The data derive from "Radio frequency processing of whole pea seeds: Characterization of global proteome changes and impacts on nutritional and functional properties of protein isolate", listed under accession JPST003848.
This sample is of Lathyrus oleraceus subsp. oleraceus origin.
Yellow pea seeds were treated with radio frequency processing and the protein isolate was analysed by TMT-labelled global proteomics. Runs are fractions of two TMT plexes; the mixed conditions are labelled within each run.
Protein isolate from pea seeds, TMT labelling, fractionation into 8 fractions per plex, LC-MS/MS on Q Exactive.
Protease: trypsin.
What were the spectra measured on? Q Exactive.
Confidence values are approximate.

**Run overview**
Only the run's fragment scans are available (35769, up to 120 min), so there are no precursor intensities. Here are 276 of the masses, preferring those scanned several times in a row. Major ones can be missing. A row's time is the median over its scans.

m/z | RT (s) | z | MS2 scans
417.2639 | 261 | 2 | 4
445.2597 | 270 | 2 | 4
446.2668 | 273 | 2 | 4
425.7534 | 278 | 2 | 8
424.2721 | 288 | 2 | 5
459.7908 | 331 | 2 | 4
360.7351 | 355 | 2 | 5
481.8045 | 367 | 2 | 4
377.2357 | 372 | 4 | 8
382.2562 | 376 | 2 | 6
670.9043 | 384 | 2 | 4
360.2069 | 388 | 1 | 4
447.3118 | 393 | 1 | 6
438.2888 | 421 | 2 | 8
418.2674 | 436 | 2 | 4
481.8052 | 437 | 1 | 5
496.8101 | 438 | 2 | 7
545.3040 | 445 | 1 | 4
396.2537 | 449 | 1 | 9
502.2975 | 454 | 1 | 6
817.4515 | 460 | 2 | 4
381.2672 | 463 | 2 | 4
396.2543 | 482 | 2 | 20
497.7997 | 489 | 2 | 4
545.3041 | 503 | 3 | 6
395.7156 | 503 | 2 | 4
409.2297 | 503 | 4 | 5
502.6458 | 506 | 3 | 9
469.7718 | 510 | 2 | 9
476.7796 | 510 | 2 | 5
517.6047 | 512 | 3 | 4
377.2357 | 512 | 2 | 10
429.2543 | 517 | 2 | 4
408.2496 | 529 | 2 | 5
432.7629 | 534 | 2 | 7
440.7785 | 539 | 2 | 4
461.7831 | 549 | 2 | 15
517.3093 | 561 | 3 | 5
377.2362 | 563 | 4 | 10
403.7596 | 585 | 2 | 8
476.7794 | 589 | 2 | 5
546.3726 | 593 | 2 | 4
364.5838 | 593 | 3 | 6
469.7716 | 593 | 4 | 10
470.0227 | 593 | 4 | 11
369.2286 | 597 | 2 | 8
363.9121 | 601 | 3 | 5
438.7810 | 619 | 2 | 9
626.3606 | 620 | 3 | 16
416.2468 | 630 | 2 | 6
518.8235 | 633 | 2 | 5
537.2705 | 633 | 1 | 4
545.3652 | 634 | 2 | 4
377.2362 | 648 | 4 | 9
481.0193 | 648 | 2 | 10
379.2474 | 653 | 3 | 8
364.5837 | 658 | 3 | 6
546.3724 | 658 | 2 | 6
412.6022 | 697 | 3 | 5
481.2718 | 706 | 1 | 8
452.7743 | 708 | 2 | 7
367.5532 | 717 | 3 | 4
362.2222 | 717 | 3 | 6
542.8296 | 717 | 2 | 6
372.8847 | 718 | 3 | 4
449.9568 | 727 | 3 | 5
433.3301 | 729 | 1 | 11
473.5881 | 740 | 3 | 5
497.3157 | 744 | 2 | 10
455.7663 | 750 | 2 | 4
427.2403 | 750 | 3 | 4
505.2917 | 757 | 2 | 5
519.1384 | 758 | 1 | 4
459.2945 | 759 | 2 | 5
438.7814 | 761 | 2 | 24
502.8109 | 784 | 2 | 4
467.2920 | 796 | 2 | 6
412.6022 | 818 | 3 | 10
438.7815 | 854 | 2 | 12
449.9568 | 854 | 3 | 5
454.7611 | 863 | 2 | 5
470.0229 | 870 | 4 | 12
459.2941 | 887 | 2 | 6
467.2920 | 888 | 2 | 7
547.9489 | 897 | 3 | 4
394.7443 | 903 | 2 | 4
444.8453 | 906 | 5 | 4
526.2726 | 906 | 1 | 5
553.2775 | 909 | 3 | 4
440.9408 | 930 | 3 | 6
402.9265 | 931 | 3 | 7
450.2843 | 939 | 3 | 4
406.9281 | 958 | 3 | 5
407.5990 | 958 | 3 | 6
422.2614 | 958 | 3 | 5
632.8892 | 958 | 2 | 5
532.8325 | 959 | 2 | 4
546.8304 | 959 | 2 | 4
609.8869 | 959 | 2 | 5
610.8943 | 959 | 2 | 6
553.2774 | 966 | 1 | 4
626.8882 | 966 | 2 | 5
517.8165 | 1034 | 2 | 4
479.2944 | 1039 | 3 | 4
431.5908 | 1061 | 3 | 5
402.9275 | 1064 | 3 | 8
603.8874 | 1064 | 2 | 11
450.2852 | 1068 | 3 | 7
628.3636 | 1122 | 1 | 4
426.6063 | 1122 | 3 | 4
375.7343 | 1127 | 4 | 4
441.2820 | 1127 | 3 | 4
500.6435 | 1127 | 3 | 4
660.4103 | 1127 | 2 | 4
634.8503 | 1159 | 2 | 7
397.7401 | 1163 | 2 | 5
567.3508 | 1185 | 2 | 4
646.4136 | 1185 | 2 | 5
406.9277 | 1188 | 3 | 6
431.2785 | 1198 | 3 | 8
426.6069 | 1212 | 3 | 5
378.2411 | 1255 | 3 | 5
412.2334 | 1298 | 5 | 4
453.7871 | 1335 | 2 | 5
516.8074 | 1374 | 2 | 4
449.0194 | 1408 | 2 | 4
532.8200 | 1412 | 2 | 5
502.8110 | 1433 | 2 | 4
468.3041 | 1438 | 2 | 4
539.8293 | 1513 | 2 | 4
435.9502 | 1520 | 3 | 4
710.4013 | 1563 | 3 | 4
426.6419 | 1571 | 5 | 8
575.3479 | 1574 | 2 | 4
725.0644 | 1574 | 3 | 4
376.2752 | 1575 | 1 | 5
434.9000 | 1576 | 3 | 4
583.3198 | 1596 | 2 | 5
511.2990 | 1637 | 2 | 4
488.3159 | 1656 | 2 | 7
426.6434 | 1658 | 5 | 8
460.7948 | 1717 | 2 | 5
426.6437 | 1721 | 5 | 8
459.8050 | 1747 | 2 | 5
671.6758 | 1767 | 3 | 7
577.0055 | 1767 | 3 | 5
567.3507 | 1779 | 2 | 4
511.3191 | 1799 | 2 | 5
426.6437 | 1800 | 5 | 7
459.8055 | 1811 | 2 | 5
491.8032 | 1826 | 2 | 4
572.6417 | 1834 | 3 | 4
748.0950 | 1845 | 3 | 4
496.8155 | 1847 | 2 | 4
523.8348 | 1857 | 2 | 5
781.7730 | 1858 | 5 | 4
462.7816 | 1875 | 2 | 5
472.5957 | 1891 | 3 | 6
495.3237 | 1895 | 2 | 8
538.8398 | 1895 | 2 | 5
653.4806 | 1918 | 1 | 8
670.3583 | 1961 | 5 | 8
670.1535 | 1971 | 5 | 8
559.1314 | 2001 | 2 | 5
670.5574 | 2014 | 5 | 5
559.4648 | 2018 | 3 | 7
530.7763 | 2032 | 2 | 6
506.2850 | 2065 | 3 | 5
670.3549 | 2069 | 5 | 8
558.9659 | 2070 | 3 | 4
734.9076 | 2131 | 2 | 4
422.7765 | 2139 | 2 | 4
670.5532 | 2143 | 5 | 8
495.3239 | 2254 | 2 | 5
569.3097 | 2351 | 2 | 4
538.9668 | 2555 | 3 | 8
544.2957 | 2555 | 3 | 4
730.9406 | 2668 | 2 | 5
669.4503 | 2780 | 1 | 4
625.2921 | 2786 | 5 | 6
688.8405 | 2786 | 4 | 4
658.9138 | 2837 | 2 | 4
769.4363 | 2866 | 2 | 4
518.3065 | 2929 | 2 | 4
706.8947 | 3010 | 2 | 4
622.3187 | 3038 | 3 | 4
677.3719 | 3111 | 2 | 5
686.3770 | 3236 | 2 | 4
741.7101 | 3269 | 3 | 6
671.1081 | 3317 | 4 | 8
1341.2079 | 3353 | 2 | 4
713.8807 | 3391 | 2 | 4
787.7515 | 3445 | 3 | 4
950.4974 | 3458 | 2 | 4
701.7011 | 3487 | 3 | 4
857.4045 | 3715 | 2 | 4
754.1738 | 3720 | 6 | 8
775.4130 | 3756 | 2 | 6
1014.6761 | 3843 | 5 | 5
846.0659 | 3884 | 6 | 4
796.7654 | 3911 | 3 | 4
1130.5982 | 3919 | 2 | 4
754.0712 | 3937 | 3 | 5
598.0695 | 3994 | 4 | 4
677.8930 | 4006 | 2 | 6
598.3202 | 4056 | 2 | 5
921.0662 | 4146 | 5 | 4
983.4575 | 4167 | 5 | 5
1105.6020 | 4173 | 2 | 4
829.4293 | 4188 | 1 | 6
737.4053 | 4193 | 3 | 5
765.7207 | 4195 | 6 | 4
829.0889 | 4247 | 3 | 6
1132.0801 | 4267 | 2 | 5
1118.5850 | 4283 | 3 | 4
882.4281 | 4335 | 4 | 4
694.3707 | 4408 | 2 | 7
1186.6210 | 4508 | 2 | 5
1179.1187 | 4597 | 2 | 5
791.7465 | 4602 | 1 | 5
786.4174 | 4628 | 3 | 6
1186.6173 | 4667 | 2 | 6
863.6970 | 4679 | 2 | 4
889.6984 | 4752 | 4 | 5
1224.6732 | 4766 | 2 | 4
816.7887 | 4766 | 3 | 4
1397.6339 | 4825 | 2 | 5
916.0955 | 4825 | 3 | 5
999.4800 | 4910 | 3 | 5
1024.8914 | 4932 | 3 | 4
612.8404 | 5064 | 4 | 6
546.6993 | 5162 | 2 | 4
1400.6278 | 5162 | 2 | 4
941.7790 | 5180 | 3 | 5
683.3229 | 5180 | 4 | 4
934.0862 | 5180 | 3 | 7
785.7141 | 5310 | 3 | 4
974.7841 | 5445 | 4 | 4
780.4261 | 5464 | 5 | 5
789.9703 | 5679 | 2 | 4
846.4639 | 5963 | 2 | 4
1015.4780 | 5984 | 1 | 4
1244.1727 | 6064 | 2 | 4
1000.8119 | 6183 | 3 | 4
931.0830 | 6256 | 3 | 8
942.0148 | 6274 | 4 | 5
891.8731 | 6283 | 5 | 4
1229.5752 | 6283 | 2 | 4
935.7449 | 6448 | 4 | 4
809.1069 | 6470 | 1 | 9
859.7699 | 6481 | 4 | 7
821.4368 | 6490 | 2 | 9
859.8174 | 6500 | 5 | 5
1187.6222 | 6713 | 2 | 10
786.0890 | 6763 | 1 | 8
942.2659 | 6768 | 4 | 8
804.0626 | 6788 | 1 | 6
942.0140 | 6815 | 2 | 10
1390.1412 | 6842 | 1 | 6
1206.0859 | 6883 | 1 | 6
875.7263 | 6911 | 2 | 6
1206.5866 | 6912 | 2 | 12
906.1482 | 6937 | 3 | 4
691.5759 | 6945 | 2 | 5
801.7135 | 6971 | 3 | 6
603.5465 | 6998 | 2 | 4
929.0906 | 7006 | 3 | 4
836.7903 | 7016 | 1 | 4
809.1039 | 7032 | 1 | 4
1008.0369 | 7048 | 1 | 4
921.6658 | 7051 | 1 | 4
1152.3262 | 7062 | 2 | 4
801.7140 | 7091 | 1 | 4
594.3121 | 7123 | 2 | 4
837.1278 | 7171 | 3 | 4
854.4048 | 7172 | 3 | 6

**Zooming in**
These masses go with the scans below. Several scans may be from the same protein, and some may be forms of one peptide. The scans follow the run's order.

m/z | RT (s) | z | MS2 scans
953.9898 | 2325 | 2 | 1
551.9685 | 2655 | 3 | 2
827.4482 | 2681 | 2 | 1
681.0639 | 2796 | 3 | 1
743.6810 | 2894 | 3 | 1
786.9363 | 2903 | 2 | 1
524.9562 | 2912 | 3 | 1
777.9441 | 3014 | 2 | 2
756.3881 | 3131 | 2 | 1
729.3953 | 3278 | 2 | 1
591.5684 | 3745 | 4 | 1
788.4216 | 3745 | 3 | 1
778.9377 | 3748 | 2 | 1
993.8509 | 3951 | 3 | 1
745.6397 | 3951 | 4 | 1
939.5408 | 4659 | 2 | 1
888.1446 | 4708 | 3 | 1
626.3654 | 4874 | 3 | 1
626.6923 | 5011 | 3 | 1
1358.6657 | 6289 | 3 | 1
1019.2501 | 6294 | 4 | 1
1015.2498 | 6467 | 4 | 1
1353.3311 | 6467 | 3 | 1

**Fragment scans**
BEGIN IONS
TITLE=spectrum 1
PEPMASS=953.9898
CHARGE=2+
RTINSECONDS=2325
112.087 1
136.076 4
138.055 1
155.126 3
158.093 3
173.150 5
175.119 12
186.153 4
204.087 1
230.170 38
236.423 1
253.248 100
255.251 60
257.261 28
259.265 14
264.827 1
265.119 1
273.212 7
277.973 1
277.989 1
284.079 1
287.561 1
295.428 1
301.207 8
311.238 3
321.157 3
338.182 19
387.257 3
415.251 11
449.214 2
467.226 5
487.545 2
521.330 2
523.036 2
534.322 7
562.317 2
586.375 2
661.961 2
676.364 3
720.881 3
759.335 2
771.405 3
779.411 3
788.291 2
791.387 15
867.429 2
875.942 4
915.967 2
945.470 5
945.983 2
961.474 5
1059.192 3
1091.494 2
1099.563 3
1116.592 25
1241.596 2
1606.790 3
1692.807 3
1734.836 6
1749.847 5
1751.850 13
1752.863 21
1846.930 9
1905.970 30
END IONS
Labelled peaks:
230.170  intact tag
1116.592  y6
338.182  y2
791.387  b5
175.119  y1
415.251  b2
301.207  b1
273.212  a1
534.322  a3
467.226  y3
945.470  prec-17^2
136.076  imm. Y
720.881  b8^2
158.093  y1-17
321.157  y2-17
676.364  b4
779.411  int. K(tmt)YEE
1099.563  y6-17
387.257  a2
562.317  b3
759.335  y5
449.214  y3-18
112.087  imm. R-17
Putative peptide: (tmt)-ANFNDK(tmt)YEEYR, probability 99%
Source protein: 60S ribosomal protein L7a (KIW84_035435, A0A9D4Y1A7)

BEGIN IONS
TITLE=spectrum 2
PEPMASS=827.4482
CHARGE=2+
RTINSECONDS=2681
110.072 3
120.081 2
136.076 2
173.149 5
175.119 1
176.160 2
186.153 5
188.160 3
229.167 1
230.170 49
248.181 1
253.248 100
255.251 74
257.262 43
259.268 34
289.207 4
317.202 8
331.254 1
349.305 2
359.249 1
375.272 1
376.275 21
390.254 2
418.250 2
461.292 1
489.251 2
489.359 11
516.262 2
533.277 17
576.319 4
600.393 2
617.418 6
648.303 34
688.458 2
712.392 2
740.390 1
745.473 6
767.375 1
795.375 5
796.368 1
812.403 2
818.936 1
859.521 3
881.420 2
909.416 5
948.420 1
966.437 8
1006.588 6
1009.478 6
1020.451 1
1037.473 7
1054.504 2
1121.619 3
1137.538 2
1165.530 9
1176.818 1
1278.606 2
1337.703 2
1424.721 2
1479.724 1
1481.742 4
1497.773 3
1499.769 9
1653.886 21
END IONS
Labelled peaks:
230.170  intact tag
648.303  b4
376.275  y1
1653.886  prec
533.277  b3
489.359  y2
1165.530  b9
317.202  b1
966.437  b7
1037.473  b8
617.418  y3
745.473  y5
1006.588  y7
1009.478  a8
909.416  b6
795.375  b5
289.207  a1
1121.619  y8
859.521  y6
418.250  b2
120.081  imm. F
600.393  y3-17
688.458  y4
881.420  a6
390.254  a2
1137.538  a9
1337.703  y10
1278.606  b10
948.420  b7-18
359.249  y1-17
1020.451  b8-17
818.936  prec-17^2
767.375  a5
Putative peptide: (tmt)-STDDFNGAQLK(tmt), probability 99%
Source protein: TATA-binding protein (KIW84_015806, A0A9D5H0W8)

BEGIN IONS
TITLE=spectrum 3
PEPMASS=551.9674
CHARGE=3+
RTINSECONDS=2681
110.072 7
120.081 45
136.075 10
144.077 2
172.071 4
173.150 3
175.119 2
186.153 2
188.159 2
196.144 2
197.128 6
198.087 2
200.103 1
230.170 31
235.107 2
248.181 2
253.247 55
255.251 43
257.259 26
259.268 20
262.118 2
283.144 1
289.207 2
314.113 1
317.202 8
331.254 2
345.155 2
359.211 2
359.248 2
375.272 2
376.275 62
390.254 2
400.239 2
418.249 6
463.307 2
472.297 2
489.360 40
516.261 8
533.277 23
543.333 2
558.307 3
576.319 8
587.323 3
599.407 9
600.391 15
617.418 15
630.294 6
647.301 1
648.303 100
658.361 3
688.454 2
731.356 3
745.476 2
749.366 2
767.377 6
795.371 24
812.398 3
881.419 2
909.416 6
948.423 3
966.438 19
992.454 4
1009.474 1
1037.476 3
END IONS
The same neutral mass as scan 2, in a different charge state and at about the same time. Shared peaks include that scan's b6, b7, b8, y1, y2, y3, y4 and y5.
Labelled peaks:
648.303  b4
376.275  y1
120.081  imm. F
489.360  y2
230.170  intact tag
795.371  b5
533.277  b3
966.438  b7
617.418  y3
600.391  y3-17
599.407  y3-18
317.202  b1
909.416  b6
767.377  a5
630.294  b4-18
418.249  b2
172.071  int. NG
948.423  b7-18
1037.476  b8
881.419  a6
289.207  a1
688.454  y4
262.118  int. FN
745.476  y5
400.239  b2-18
144.077  int. NG-28
359.248  y1-17
390.254  a2
1009.474  a8
200.103  int. AQ
Putative peptide: (tmt)-STDDFNGAQLK(tmt), probability 99%
Source protein: TATA-binding protein (KIW84_015806, A0A9D5H0W8)

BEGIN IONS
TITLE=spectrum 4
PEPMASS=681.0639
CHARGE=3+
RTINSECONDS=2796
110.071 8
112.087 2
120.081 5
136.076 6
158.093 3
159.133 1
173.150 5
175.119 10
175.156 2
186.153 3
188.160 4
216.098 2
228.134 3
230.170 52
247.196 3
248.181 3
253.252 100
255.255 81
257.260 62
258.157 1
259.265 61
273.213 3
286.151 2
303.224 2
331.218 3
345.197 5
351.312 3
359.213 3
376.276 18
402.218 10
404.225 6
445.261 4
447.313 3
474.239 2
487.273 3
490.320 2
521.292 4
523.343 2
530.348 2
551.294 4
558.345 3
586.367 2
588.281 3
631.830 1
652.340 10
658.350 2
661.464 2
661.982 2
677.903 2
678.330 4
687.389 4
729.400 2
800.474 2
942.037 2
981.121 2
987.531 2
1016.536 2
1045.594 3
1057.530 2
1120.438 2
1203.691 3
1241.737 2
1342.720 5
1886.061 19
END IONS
Labelled peaks:
230.170  intact tag
376.276  y1
136.076  imm. Y
445.261  b2
687.389  b4
331.218  b1
558.345  b3
800.474  b5
303.224  a1
677.903  y7^2
530.348  a3
Putative peptide: (tmt)-TNLELESYK(tmt)EK(tmt), probability 90%
Source protein: TATA-binding protein (KIW84_015806, A0A9D5H0W8)

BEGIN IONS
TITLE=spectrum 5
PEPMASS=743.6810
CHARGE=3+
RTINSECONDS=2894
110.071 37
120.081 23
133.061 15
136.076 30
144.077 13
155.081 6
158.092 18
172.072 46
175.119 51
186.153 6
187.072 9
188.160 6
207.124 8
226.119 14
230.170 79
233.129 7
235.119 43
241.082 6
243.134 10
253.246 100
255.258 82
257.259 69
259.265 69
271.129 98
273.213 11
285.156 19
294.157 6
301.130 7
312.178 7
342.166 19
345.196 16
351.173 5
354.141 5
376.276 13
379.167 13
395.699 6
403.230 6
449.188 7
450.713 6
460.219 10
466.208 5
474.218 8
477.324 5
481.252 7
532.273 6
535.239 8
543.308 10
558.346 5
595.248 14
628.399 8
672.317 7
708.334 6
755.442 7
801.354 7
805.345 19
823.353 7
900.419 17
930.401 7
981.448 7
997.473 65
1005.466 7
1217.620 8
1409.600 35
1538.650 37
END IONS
Labelled peaks:
230.170  intact tag
175.119  y1
1538.650  b11
1409.600  b10
136.076  imm. Y
805.345  b12^2
158.092  y1-17
379.167  b1
474.218  b6^2
1217.620  y11-64
755.442  y7-64
672.317  b4-17
801.354  b5-17
930.401  b6-17
351.173  a1
Putative peptide: [+229.1629]-C[+45.9877]PGREEPYSDEAIALM[+15.9949]R as its M+1 isotope, probability 55%
Source protein: Ribonuclease (KIW84_051821, A0A9D4WM19), if the peptide is right

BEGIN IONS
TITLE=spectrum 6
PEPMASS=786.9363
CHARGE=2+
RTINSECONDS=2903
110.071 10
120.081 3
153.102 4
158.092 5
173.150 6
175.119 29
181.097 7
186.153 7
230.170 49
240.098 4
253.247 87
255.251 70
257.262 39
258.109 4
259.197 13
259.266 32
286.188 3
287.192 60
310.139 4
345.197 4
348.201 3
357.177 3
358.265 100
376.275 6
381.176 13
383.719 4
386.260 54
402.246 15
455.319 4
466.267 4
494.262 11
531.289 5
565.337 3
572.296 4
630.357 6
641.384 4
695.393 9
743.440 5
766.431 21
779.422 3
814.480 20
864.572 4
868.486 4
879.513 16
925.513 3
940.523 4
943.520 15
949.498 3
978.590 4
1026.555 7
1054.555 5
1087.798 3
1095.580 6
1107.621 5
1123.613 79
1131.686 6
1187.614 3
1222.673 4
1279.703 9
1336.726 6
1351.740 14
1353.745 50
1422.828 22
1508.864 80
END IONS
Labelled peaks:
358.265  a2
1123.613  y10-64
287.192  b1
386.260  b2
230.170  intact tag
175.119  y1
766.431  b6-64
814.480  y7
879.513  b7-64
943.520  b7
402.246  y3
259.197  a1
695.393  b5-64
1026.555  y9-64
158.092  y1-17
531.289  y4
1107.621  b9-64
743.440  y6
1222.673  y11-64
455.319  a3
1187.614  y10
357.177  int. VEQ
Putative peptide: (tmt)-GVPM(ox)EALVEQVR, probability 99%
Source protein: Ribonuclease (KIW84_051821, A0A9D4WM19)

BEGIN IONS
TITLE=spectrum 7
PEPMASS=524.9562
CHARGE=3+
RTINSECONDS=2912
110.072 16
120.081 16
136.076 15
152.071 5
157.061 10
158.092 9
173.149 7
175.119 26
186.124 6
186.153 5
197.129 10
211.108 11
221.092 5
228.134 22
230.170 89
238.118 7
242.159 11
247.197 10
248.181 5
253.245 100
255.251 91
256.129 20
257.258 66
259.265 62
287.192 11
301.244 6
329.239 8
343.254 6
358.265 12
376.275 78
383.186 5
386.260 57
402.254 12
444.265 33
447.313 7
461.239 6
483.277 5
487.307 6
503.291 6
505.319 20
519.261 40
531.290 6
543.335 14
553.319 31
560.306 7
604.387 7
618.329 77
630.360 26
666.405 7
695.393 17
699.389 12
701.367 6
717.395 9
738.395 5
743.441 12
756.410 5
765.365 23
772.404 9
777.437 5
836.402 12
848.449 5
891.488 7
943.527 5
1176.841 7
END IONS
Same neutral mass as scan 6, in a different charge state and at about the same time. The peaks in common include scan 6's b1, b2, y1, y4 and y6.
Labelled peaks:
230.170  intact tag
386.260  b2
175.119  y1
695.393  b5-64
358.265  a2
743.441  y6
287.192  b1
158.092  y1-17
531.290  y4
Putative peptide: (tmt)-GVPM(ox)EALVEQVR, probability 90%
Source protein: Ribonuclease (KIW84_051821, A0A9D4WM19)

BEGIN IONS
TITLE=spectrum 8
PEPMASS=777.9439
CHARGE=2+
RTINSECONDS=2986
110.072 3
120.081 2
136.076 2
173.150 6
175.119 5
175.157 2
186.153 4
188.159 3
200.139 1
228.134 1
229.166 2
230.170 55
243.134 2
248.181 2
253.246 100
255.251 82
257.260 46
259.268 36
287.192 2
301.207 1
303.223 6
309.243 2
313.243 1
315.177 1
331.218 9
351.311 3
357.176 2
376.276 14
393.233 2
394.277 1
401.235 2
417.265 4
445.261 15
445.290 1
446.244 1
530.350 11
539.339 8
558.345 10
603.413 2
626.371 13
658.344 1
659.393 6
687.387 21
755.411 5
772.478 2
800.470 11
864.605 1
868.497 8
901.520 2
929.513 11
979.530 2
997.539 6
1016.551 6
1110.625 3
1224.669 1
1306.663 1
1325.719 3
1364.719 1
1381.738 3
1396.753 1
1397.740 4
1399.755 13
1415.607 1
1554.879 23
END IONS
Against scan 4, the neutral mass is about 486.30 Da lighter. The peaks in common include that scan's b1, b2, b3, b4, b5 and y1.
Labelled peaks:
230.170  intact tag
1554.879  prec
687.387  b4
445.261  b2
376.276  y1
626.371  y3
530.350  a3
800.470  b5
929.513  b6
558.345  b3
331.218  b1
868.497  y5
539.339  y2
659.393  a4
997.539  y6
303.223  a1
1016.551  b7
755.411  y4
417.265  a2
1110.625  y7
136.076  imm. Y
772.478  a5
979.530  y6-18
357.176  int. NLE
901.520  a6
1224.669  y8
Putative peptide: (tmt)-TNLELESYK(tmt), probability 99%
Source protein: TATA-binding protein (KIW84_015806, A0A9D5H0W8)

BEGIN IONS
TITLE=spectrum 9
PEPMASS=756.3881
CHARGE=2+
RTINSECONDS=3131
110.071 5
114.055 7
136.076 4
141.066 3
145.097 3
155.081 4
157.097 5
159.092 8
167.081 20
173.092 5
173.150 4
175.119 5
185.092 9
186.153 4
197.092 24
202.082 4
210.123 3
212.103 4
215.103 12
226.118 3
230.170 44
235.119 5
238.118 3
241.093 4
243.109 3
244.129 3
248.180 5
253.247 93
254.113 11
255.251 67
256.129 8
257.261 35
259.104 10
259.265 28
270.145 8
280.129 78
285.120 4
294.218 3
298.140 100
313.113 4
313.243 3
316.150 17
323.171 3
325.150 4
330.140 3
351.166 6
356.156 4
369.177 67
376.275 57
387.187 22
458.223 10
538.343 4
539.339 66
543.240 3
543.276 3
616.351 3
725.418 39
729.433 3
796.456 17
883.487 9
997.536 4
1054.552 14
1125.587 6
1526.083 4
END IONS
Labelled peaks:
298.140  b3-18
369.177  b4-18
539.339  y2
376.275  y1
230.170  intact tag
725.418  y3
197.092  b2-18
387.187  b4
796.456  y4
316.150  b3
1054.552  y7
215.103  b2
458.223  b5
259.104  int. GNS
883.487  y5
159.092  imm. W
114.055  b1
1125.587  y8
173.092  int. TA
241.093  int. GNS-18
202.082  int. NS
155.081  int. TA-18
997.536  y6
136.076  imm. Y
226.118  int. TAA-18
330.140  int. AGNS
145.097  int. TA-28
243.109  int. AGN
244.129  int. TAA
Putative peptide: (ac)-ATTAAGNSAWYK(tmt), probability 99%
Source protein: Ribonuclease (KIW84_051821, A0A9D4WM19)

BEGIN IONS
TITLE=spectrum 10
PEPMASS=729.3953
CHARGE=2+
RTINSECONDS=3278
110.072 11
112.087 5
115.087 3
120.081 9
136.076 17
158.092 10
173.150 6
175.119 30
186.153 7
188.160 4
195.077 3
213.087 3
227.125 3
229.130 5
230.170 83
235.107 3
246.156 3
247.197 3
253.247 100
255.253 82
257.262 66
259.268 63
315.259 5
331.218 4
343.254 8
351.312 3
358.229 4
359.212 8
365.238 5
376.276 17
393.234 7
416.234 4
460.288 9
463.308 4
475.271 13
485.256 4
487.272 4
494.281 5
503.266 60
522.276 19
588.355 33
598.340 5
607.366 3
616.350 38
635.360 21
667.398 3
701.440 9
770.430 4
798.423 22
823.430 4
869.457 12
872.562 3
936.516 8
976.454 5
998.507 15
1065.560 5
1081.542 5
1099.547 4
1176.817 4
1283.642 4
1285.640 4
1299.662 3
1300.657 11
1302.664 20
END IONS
Labelled peaks:
230.170  intact tag
175.119  y1
798.423  b4
635.360  b3
522.276  b2
136.076  imm. Y
998.507  b6
869.457  b5
158.092  y1-17
460.288  y4
936.516  y8
393.234  b1
494.281  a2
229.130  y2-17
365.238  a1
1081.542  b7-18
1065.560  y9
112.087  imm. R-17
823.430  y7
770.430  a4
1099.547  b7
607.366  a3
246.156  y2
Putative peptide: (tmt)-YELYAETLAR, probability 99%
Source protein: Beta-ureidopropionase (KIW84_072598, A0A9D4VLE3)

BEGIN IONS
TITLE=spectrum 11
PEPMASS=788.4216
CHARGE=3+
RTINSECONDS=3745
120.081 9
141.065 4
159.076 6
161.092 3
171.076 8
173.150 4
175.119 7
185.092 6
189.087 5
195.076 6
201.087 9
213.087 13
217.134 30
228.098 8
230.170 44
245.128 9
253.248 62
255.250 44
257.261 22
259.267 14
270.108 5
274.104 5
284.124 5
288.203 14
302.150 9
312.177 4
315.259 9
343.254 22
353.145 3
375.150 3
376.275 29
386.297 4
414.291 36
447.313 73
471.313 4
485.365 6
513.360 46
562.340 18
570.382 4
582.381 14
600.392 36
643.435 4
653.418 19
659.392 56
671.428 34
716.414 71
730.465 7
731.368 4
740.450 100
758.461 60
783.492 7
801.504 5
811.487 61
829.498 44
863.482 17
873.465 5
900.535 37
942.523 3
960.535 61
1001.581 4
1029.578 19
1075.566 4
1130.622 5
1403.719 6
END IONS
Labelled peaks:
740.450  b6-18
447.313  y2
716.414  y5
960.535  y7
811.487  b7-18
758.461  b6
659.392  y4
513.360  b3
829.498  b7
230.170  intact tag
900.535  b8
600.392  b4
414.291  b2
671.428  b5
217.134  int. PF-28
376.275  y1
343.254  b1
1029.578  b9
653.418  b5-18
562.340  y3
863.482  y6
582.381  b4-18
213.087  int. DP
245.128  int. PF
120.081  imm. F
315.259  a1
201.087  int. AE
302.150  int. PFG
171.076  int. TS-18
730.465  a6
1403.719  b13
485.365  a3
185.092  int. DP-28
159.076  int. SA
284.124  int. ADP
801.504  a7
274.104  int. SAD
270.108  int. GPD
189.087  int. TS
1130.622  b10
643.435  a5
1075.566  y8
386.297  a2
1001.581  a9
141.065  int. SA-18
375.150  int. TSAD
161.092  int. TS-28
942.523  y7-18
Putative peptide: (tmt)-LAVSASAAETSADPFGPDAK(tmt), probability 99%
Source protein: Ribonuclease (KIW84_051821, A0A9D4WM19)

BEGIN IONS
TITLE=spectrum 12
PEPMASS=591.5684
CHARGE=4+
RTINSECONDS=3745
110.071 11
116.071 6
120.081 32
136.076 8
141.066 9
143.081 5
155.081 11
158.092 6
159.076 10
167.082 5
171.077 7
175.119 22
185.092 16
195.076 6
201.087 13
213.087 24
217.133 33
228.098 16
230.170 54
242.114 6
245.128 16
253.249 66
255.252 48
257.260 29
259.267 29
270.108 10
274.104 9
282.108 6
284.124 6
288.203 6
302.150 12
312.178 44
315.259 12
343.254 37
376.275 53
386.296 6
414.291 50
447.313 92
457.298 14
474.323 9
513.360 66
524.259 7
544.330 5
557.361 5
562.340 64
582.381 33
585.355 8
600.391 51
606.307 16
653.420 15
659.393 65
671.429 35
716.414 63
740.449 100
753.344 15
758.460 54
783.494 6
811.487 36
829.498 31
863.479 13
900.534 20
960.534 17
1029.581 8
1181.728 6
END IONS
Same neutral mass as scan 11, in a different charge state and at about the same time. Shared peaks include scan 11's b9, y1, y2, y3, y4, y5, y6 and y7.
Labelled peaks:
740.449  b6-18
447.313  y2
513.360  b3
659.393  y4
562.340  y3
716.414  y5
230.170  intact tag
758.460  b6
376.275  y1
600.391  b4
414.291  b2
343.254  b1
811.487  b7-18
671.429  b5
217.133  int. PF-28
582.381  b4-18
120.081  imm. F
829.498  b7
213.087  int. DP
900.534  b8
960.534  y7
185.092  int. DP-28
245.128  int. PF
653.420  b5-18
863.479  y6
201.087  int. AE
315.259  a1
302.150  int. PFG
155.081  int. GP
159.076  int. SA
270.108  int. GPD
141.066  int. SA-18
274.104  int. SAD
1029.581  b9
386.296  a2
284.124  int. ADP
544.330  y3-18
143.081  int. AA
Putative peptide: (tmt)-LAVSASAAETSADPFGPDAK(tmt), probability 99%
Source protein: Ribonuclease (KIW84_051821, A0A9D4WM19)

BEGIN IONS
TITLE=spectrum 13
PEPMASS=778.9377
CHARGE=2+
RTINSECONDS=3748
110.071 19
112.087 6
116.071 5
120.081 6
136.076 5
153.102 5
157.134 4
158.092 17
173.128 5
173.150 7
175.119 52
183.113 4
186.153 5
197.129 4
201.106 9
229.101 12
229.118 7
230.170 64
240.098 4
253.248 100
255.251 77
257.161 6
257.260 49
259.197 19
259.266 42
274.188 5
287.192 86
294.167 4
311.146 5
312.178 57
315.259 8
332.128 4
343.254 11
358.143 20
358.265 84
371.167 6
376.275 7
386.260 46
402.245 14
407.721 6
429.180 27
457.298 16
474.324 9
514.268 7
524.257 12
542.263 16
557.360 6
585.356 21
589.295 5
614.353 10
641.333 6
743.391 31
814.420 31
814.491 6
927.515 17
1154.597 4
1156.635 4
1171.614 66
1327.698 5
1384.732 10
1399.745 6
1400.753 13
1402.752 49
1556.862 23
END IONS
Compared with scan 7, this peptide measures about 15.99 Da lighter. The peaks in common include that scan's b1, b2 and y1.
Labelled peaks:
287.192  b1
358.265  a2
1171.614  y10
230.170  intact tag
175.119  y1
386.260  b2
743.391  b5
429.180  int. PMEA
1556.862  prec
358.143  int. PME
259.197  a1
158.092  y1-17
927.515  b7
542.263  int. PMEAL
402.245  y3
614.353  b4
257.161  y2-17
641.333  int. PMEALV
112.087  imm. R-17
274.188  y2
1154.597  y10-17
332.128  int. MEA
Putative peptide: (tmt)-GVPMEALVEQVR, probability 99%
Source protein: Ribonuclease (KIW84_051821, A0A9D4WM19)

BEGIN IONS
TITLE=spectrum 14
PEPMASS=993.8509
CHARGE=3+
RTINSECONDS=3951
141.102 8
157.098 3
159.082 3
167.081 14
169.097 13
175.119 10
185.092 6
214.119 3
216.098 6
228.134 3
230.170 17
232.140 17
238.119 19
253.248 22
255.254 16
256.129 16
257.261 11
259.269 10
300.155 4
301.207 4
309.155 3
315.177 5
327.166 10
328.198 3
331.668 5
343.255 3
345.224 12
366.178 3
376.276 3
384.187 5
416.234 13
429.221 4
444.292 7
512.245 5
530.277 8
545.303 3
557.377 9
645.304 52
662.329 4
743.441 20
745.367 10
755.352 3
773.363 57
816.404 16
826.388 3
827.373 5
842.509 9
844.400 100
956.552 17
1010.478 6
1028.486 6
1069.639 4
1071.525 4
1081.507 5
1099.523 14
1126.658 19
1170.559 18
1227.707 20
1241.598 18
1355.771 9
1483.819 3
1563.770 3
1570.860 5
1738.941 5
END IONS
Labelled peaks:
844.400  b6
773.363  b5
645.304  b4
1227.707  y12
743.441  y7
238.119  int. APS-18
1126.658  y11
1170.559  b10
1241.598  b11
230.170  intact tag
956.552  y9
232.140  y2
816.404  a6
256.129  int. APS
1099.523  b9
167.081  int. PS-18
169.097  int. AP
416.234  b2
345.224  y3
745.367  a5
175.119  y1
327.166  int. APSA
557.377  y5
842.509  y8
1355.771  y13
141.102  int. AP-28
530.277  b3
444.292  y4
1028.486  b8
1010.478  b8-18
185.092  int. PS
216.098  int. SQ
1738.941  y17
827.373  b6-17
512.245  int. PASQQ
1081.507  b9-18
384.187  int. QAPS
1570.860  y15
1069.639  y10
301.207  b1
300.155  int. GEL
1071.525  a9
214.119  int. NV
228.134  int. LN
157.098  int. VG
328.198  y3-17
826.388  b6-18
755.352  b5-18
1483.819  y14
Putative peptide: (tmt)-ADNDQAPSAAAPASQQTGLNVGELVIGR, probability 99%
Source protein: Ribonuclease (KIW84_051821, A0A9D4WM19)

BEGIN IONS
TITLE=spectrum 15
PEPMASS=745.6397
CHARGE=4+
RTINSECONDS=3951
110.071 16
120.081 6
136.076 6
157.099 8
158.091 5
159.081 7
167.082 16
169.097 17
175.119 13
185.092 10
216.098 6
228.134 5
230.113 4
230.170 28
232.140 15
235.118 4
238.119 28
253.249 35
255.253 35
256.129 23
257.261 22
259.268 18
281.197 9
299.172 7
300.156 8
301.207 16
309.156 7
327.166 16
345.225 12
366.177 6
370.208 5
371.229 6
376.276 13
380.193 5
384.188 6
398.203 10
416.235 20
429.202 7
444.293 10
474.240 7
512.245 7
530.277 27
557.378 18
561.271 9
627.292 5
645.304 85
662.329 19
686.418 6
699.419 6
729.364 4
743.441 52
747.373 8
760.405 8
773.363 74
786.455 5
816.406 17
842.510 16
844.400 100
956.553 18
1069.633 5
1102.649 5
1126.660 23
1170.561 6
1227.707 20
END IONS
Same neutral mass as scan 14, in a different charge state and at about the same time. The peaks in common include scan 14's y4, y5, y7, y8, y9, y10, y11 and y12.
Labelled peaks:
844.400  b6
645.304  b4
773.363  b5
743.441  y7
230.170  intact tag
238.119  int. APS-18
530.277  b3
1126.660  y11
256.129  int. APS
416.235  b2
1227.707  y12
956.553  y9
557.378  y5
816.406  a6
169.097  int. AP
327.166  int. APSA
842.510  y8
301.207  b1
167.082  int. PS-18
232.140  y2
175.119  y1
345.225  y3
185.092  int. PS
398.203  int. PSAAA
444.293  y4
157.099  int. VG
300.156  int. GEL
512.245  int. PASQQ
1170.561  b10
686.418  y6
216.098  int. SQ
384.188  int. QAPS
158.091  y1-17
627.292  b4-18
228.134  int. LN
1069.633  y10
230.113  int. QT
Putative peptide: (tmt)-ADNDQAPSAAAPASQQTGLNVGELVIGR, probability 99%
Source protein: Ribonuclease (KIW84_051821, A0A9D4WM19)

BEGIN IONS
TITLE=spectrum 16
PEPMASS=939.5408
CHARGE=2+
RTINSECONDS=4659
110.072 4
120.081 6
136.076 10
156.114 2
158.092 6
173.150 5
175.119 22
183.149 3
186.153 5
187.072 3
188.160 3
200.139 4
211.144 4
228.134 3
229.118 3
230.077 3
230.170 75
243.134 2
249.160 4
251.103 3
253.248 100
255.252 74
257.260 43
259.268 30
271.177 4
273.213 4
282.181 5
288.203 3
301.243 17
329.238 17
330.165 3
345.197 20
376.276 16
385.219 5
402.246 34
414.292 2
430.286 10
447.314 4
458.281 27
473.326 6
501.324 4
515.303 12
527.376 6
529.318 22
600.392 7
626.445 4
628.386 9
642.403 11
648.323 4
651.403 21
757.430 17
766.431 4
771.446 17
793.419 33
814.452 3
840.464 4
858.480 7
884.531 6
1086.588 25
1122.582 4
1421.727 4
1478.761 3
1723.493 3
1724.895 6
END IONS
Labelled peaks:
230.170  intact tag
458.281  b2
529.318  b3
651.403  y4
345.197  b1
771.446  b5
376.276  y1
642.403  b4
430.286  a2
120.081  imm. F
884.531  b6
766.431  y5
501.324  a3
447.314  y2
Putative peptide: (tmt)-DLALELVEN(deam)GFAK(tmt), probability 90%
Source protein: Ribonuclease (KIW84_051821, A0A9D4WM19)

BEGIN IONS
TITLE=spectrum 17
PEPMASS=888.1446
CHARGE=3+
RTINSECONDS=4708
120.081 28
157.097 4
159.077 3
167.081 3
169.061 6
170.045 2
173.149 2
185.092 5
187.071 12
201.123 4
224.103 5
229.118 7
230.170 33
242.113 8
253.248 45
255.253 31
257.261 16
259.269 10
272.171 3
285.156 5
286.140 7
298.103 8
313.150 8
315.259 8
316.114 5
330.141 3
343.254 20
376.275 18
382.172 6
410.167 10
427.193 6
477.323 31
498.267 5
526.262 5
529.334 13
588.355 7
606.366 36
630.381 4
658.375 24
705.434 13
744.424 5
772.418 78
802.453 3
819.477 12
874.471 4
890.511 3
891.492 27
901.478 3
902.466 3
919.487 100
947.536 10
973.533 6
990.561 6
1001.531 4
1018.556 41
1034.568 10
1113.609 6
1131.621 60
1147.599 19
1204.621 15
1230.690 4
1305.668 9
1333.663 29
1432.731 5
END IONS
Labelled peaks:
919.487  b5
772.418  b4
1131.621  y9
1018.556  b6
606.366  y3
230.170  intact tag
477.323  y2
1333.663  b9
120.081  imm. F
891.492  a5
658.375  b3
343.254  b1
1147.599  b7
376.275  y1
1204.621  b8
705.434  y4
529.334  b2
819.477  y5
187.071  int. EG
1034.568  y8
947.536  y7
1305.668  a9
298.103  int. EGE-18
315.259  a1
313.150  int. PSGA
242.113  int. PSG
229.118  int. VE
286.140  int. VEG
588.355  y3-18
169.061  int. EG-18
427.193  int. PSGAN
1113.609  y9-18
990.561  a6
224.103  int. PSG-18
744.424  a4
285.156  int. ANV
1432.731  b10
526.262  int. PSGANV
185.092  int. PS
316.114  int. EGE
157.097  int. PS-28
1230.690  y10
630.381  a3
201.123  int. VE-28
1001.531  b6-17
167.081  int. PS-18
890.511  y6
159.077  int. EG-28
902.466  b5-17
802.453  y5-17
330.141  int. SGAN
901.478  b5-18
Putative peptide: (tmt)-IWENFVEGEVVPSGANVETK(tmt), probability 99%
Source protein: Ribonuclease (KIW84_051821, A0A9D4WM19)

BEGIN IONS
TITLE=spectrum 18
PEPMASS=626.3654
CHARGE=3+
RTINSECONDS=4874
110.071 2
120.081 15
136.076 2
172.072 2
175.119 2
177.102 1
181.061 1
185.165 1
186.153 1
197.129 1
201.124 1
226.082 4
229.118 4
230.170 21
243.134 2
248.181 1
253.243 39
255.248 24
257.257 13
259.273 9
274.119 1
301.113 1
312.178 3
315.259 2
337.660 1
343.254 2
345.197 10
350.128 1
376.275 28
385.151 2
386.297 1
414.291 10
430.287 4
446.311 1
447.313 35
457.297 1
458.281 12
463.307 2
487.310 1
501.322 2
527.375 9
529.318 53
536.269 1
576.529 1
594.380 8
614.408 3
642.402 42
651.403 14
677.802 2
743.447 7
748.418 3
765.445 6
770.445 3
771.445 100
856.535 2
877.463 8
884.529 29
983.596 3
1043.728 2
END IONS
Against scan 16, this peptide measures about 0.99 Da lighter. The peaks in common include scan 16's b2, b3, b4, b5, b6, y1, y2 and y4. Shifted by that mass: that scan's y5 to 765.445.
Labelled peaks:
771.445  b5
529.318  b3
642.402  b4
447.313  y2
884.529  b6
376.275  y1
230.170  intact tag
120.081  imm. F
651.403  y4
458.281  b2
345.197  b1
594.380  y3
877.463  y6-17
743.447  a5
765.445  y5
430.287  a2
229.118  int. VE
614.408  a4
748.418  y5-17
983.596  b7
856.535  a6
172.072  int. NG
243.134  int. LE
501.322  a3
201.124  int. VE-28
301.113  int. ENG
Putative peptide: (tmt)-DLALELVENGFAK(tmt), probability 99%
Source protein: Ribonuclease (KIW84_051821, A0A9D4WM19)

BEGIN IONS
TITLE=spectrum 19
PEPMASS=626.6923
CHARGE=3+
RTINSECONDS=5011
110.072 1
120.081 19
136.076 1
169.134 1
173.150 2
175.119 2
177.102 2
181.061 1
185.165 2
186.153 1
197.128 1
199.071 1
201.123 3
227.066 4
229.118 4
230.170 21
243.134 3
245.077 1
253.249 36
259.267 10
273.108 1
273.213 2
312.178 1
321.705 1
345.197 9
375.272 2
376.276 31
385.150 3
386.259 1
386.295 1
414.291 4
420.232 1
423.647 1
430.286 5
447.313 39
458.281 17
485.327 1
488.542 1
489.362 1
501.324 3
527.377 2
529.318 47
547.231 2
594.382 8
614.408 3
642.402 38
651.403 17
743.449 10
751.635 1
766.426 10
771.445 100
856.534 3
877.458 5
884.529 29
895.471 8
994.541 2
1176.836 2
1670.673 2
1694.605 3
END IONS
Same neutral mass as scan 16, in a different charge state, but 6 min later. Shared peaks include scan 16's b3, b4, b5, b6, y1, y2, y4 and y5.
Labelled peaks:
771.445  b5
529.318  b3
447.313  y2
642.402  b4
376.276  y1
884.529  b6
230.170  intact tag
120.081  imm. F
651.403  y4
458.281  b2
743.449  a5
766.426  y5
345.197  b1
594.382  y3
895.471  y6
877.458  y6-18
430.286  a2
227.066  int. EN(deam)-18
229.118  int. VE
614.408  a4
201.123  int. VE-28
243.134  int. LE
856.534  a6
501.324  a3
994.541  y7
245.077  int. EN(deam)
Putative peptide: (tmt)-DLALELVEN(deam)GFAK(tmt), probability 99%
Source protein: Ribonuclease (KIW84_051821, A0A9D4WM19)

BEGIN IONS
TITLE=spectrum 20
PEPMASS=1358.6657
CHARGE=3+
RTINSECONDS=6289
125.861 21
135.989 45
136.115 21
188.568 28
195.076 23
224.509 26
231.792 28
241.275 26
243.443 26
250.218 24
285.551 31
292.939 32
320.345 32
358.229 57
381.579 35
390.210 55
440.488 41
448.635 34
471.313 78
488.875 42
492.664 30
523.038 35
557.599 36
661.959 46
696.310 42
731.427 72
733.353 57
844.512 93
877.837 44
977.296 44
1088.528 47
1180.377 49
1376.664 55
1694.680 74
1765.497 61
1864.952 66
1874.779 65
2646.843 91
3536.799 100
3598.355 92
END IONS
Labelled peaks:
844.512  b5
471.313  b2
731.427  b4
358.229  b1
733.353  y6
390.210  y3
1088.528  y10
Putative peptide: (tmt)-QLPYLVGNIVEILEM(ox)NPEDEAEEDGANIDLDSQR, probability 60%
Source protein: TATA-binding protein (KIW84_015806, A0A9D5H0W8), if the peptide is right

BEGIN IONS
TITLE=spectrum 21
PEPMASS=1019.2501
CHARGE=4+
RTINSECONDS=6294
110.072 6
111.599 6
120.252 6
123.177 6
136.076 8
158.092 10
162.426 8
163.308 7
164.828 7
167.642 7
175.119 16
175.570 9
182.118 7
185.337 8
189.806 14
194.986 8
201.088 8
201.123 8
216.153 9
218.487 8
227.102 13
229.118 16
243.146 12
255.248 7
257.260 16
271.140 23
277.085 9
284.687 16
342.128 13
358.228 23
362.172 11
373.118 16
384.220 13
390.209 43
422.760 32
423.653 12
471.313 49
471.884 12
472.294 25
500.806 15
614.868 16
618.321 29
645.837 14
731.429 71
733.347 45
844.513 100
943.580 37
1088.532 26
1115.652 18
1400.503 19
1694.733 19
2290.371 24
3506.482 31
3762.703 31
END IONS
Labelled peaks:
844.513  b5
731.429  b4
471.313  b2
733.347  y6
390.209  y3
943.580  b6
618.321  y5
1088.532  y10
271.140  int. VGN
358.228  b1
175.119  y1
229.118  int. VE
342.128  int. PED
227.102  int. PE
158.092  y1-17
277.085  int. EM(ox)
201.088  int. EA
201.123  int. VE-28
136.076  imm. Y
Putative peptide: (tmt)-QLPYLVGNIVEILEM(ox)NPEDEAEEDGANIDLDSQR, probability 90%
Source protein: TATA-binding protein (KIW84_015806, A0A9D5H0W8)

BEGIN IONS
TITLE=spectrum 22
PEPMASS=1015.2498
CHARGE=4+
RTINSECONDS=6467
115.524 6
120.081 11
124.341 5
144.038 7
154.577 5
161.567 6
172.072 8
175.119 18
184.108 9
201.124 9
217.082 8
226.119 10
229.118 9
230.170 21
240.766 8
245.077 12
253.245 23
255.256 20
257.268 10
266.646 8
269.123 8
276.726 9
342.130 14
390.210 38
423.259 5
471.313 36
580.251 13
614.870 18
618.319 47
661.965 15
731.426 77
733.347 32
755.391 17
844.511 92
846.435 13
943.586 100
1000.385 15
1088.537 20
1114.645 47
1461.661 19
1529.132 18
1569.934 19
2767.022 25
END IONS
Compared with scan 21, this peptide measures about 16.00 Da lighter. Shared peaks include scan 21's b4, b5, b6, y1, y3, y5, y6 and y10.
Labelled peaks:
943.586  b6
844.511  b5
731.426  b4
618.319  y5
1114.645  b8
390.210  y3
471.313  b2
733.347  y6
230.170  intact tag
1088.537  y10
1461.661  y13
175.119  y1
342.130  int. PED
846.435  y7
245.077  int. ED
229.118  int. VE
201.124  int. VE-28
172.072  int. GN
217.082  int. ED-28
Putative peptide: (tmt)-QLPYLVGNIVEILEMNPEDEAEEDGANIDLDSQR, probability 90%
Source protein: TATA-binding protein (KIW84_015806, A0A9D5H0W8)

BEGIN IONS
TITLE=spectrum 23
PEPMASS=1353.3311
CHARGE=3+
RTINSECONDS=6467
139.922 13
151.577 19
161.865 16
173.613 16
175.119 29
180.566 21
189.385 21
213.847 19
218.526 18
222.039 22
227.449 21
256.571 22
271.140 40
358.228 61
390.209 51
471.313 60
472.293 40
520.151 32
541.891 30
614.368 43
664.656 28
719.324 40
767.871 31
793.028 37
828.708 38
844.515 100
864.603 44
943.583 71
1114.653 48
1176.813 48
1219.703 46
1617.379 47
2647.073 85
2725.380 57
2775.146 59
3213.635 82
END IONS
The same neutral mass as scan 22, at another charge and at about the same time. The peaks in common include scan 22's b2, b5, b6, b8, y1 and y3.
Labelled peaks:
844.515  b5
943.583  b6
358.228  b1
471.313  b2
390.209  y3
1114.653  b8
271.140  int. VGN
175.119  y1
Putative peptide: (tmt)-QLPYLVGNIVEILEMNPEDEAEEDGANIDLDSQR, probability 60%
Source protein: TATA-binding protein (KIW84_015806, A0A9D5H0W8), if the peptide is right

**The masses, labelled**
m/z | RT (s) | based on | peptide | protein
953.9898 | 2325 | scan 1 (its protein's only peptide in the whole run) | (tmt)-ANFNDK(tmt)YEEYR | 60S ribosomal protein L7a (A0A9D4Y1A7) (rests on one peptide)
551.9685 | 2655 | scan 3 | (tmt)-STDDFNGAQLK(tmt) | TATA-binding protein (A0A9D5H0W8)
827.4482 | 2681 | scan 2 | (tmt)-STDDFNGAQLK(tmt) | TATA-binding protein (A0A9D5H0W8)
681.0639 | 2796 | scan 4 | (tmt)-TNLELESYK(tmt)EK(tmt) | TATA-binding protein (A0A9D5H0W8)
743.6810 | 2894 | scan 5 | [+229.1629]-C[+45.9877]PGREEPYSDEAIALM[+15.9949]R as its M+1 isotope (uncertain) | Ribonuclease (A0A9D4WM19), if the peptide is right
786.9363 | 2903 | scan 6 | (tmt)-GVPM(ox)EALVEQVR | Ribonuclease (A0A9D4WM19)
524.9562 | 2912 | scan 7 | (tmt)-GVPM(ox)EALVEQVR | Ribonuclease (A0A9D4WM19)
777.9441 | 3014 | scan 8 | (tmt)-TNLELESYK(tmt) | TATA-binding protein (A0A9D5H0W8)
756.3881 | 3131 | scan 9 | (ac)-ATTAAGNSAWYK(tmt) | Ribonuclease (A0A9D4WM19)
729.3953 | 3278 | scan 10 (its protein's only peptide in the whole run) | (tmt)-YELYAETLAR | Beta-ureidopropionase (A0A9D4VLE3) (rests on one peptide)
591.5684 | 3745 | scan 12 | (tmt)-LAVSASAAETSADPFGPDAK(tmt) | Ribonuclease (A0A9D4WM19)
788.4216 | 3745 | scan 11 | (tmt)-LAVSASAAETSADPFGPDAK(tmt) | Ribonuclease (A0A9D4WM19)
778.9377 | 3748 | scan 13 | (tmt)-GVPMEALVEQVR | Ribonuclease (A0A9D4WM19)
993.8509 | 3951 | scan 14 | (tmt)-ADNDQAPSAAAPASQQTGLNVGELVIGR | Ribonuclease (A0A9D4WM19)
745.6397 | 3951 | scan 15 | (tmt)-ADNDQAPSAAAPASQQTGLNVGELVIGR | Ribonuclease (A0A9D4WM19)
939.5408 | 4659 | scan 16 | (tmt)-DLALELVEN(deam)GFAK(tmt) | Ribonuclease (A0A9D4WM19)
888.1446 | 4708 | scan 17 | (tmt)-IWENFVEGEVVPSGANVETK(tmt) | Ribonuclease (A0A9D4WM19)
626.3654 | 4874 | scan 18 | (tmt)-DLALELVENGFAK(tmt) | Ribonuclease (A0A9D4WM19)
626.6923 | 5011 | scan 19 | (tmt)-DLALELVEN(deam)GFAK(tmt) | Ribonuclease (A0A9D4WM19)
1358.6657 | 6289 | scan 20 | (tmt)-QLPYLVGNIVEILEM(ox)NPEDEAEEDGANIDLDSQR (uncertain) | TATA-binding protein (A0A9D5H0W8), if the peptide is right
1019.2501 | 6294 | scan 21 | (tmt)-QLPYLVGNIVEILEM(ox)NPEDEAEEDGANIDLDSQR | TATA-binding protein (A0A9D5H0W8)
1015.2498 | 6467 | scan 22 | (tmt)-QLPYLVGNIVEILEMNPEDEAEEDGANIDLDSQR | TATA-binding protein (A0A9D5H0W8)
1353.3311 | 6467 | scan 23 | (tmt)-QLPYLVGNIVEILEMNPEDEAEEDGANIDLDSQR (uncertain) | TATA-binding protein (A0A9D5H0W8), if the peptide is right

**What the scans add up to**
- Scans 2, 3, 4, 8, 21 and 22: 4 peptides of TATA-binding protein (KIW84_015806, A0A9D5H0W8). These scans cover residues 45-55, 68-101 and 371-381 of its 423 residues. Scans 20 and 23 may belong here too.
- Scans 6, 7, 9, 11, 12, 13, 14, 15, 16, 17, 18 and 19: 6 peptides of Ribonuclease (KIW84_051821, A0A9D4WM19). These scans cover residues 2-13, 186-197, 262-281, 320-332, 492-519 and 711-730 of its 989 residues. Scan 5 may belong here too.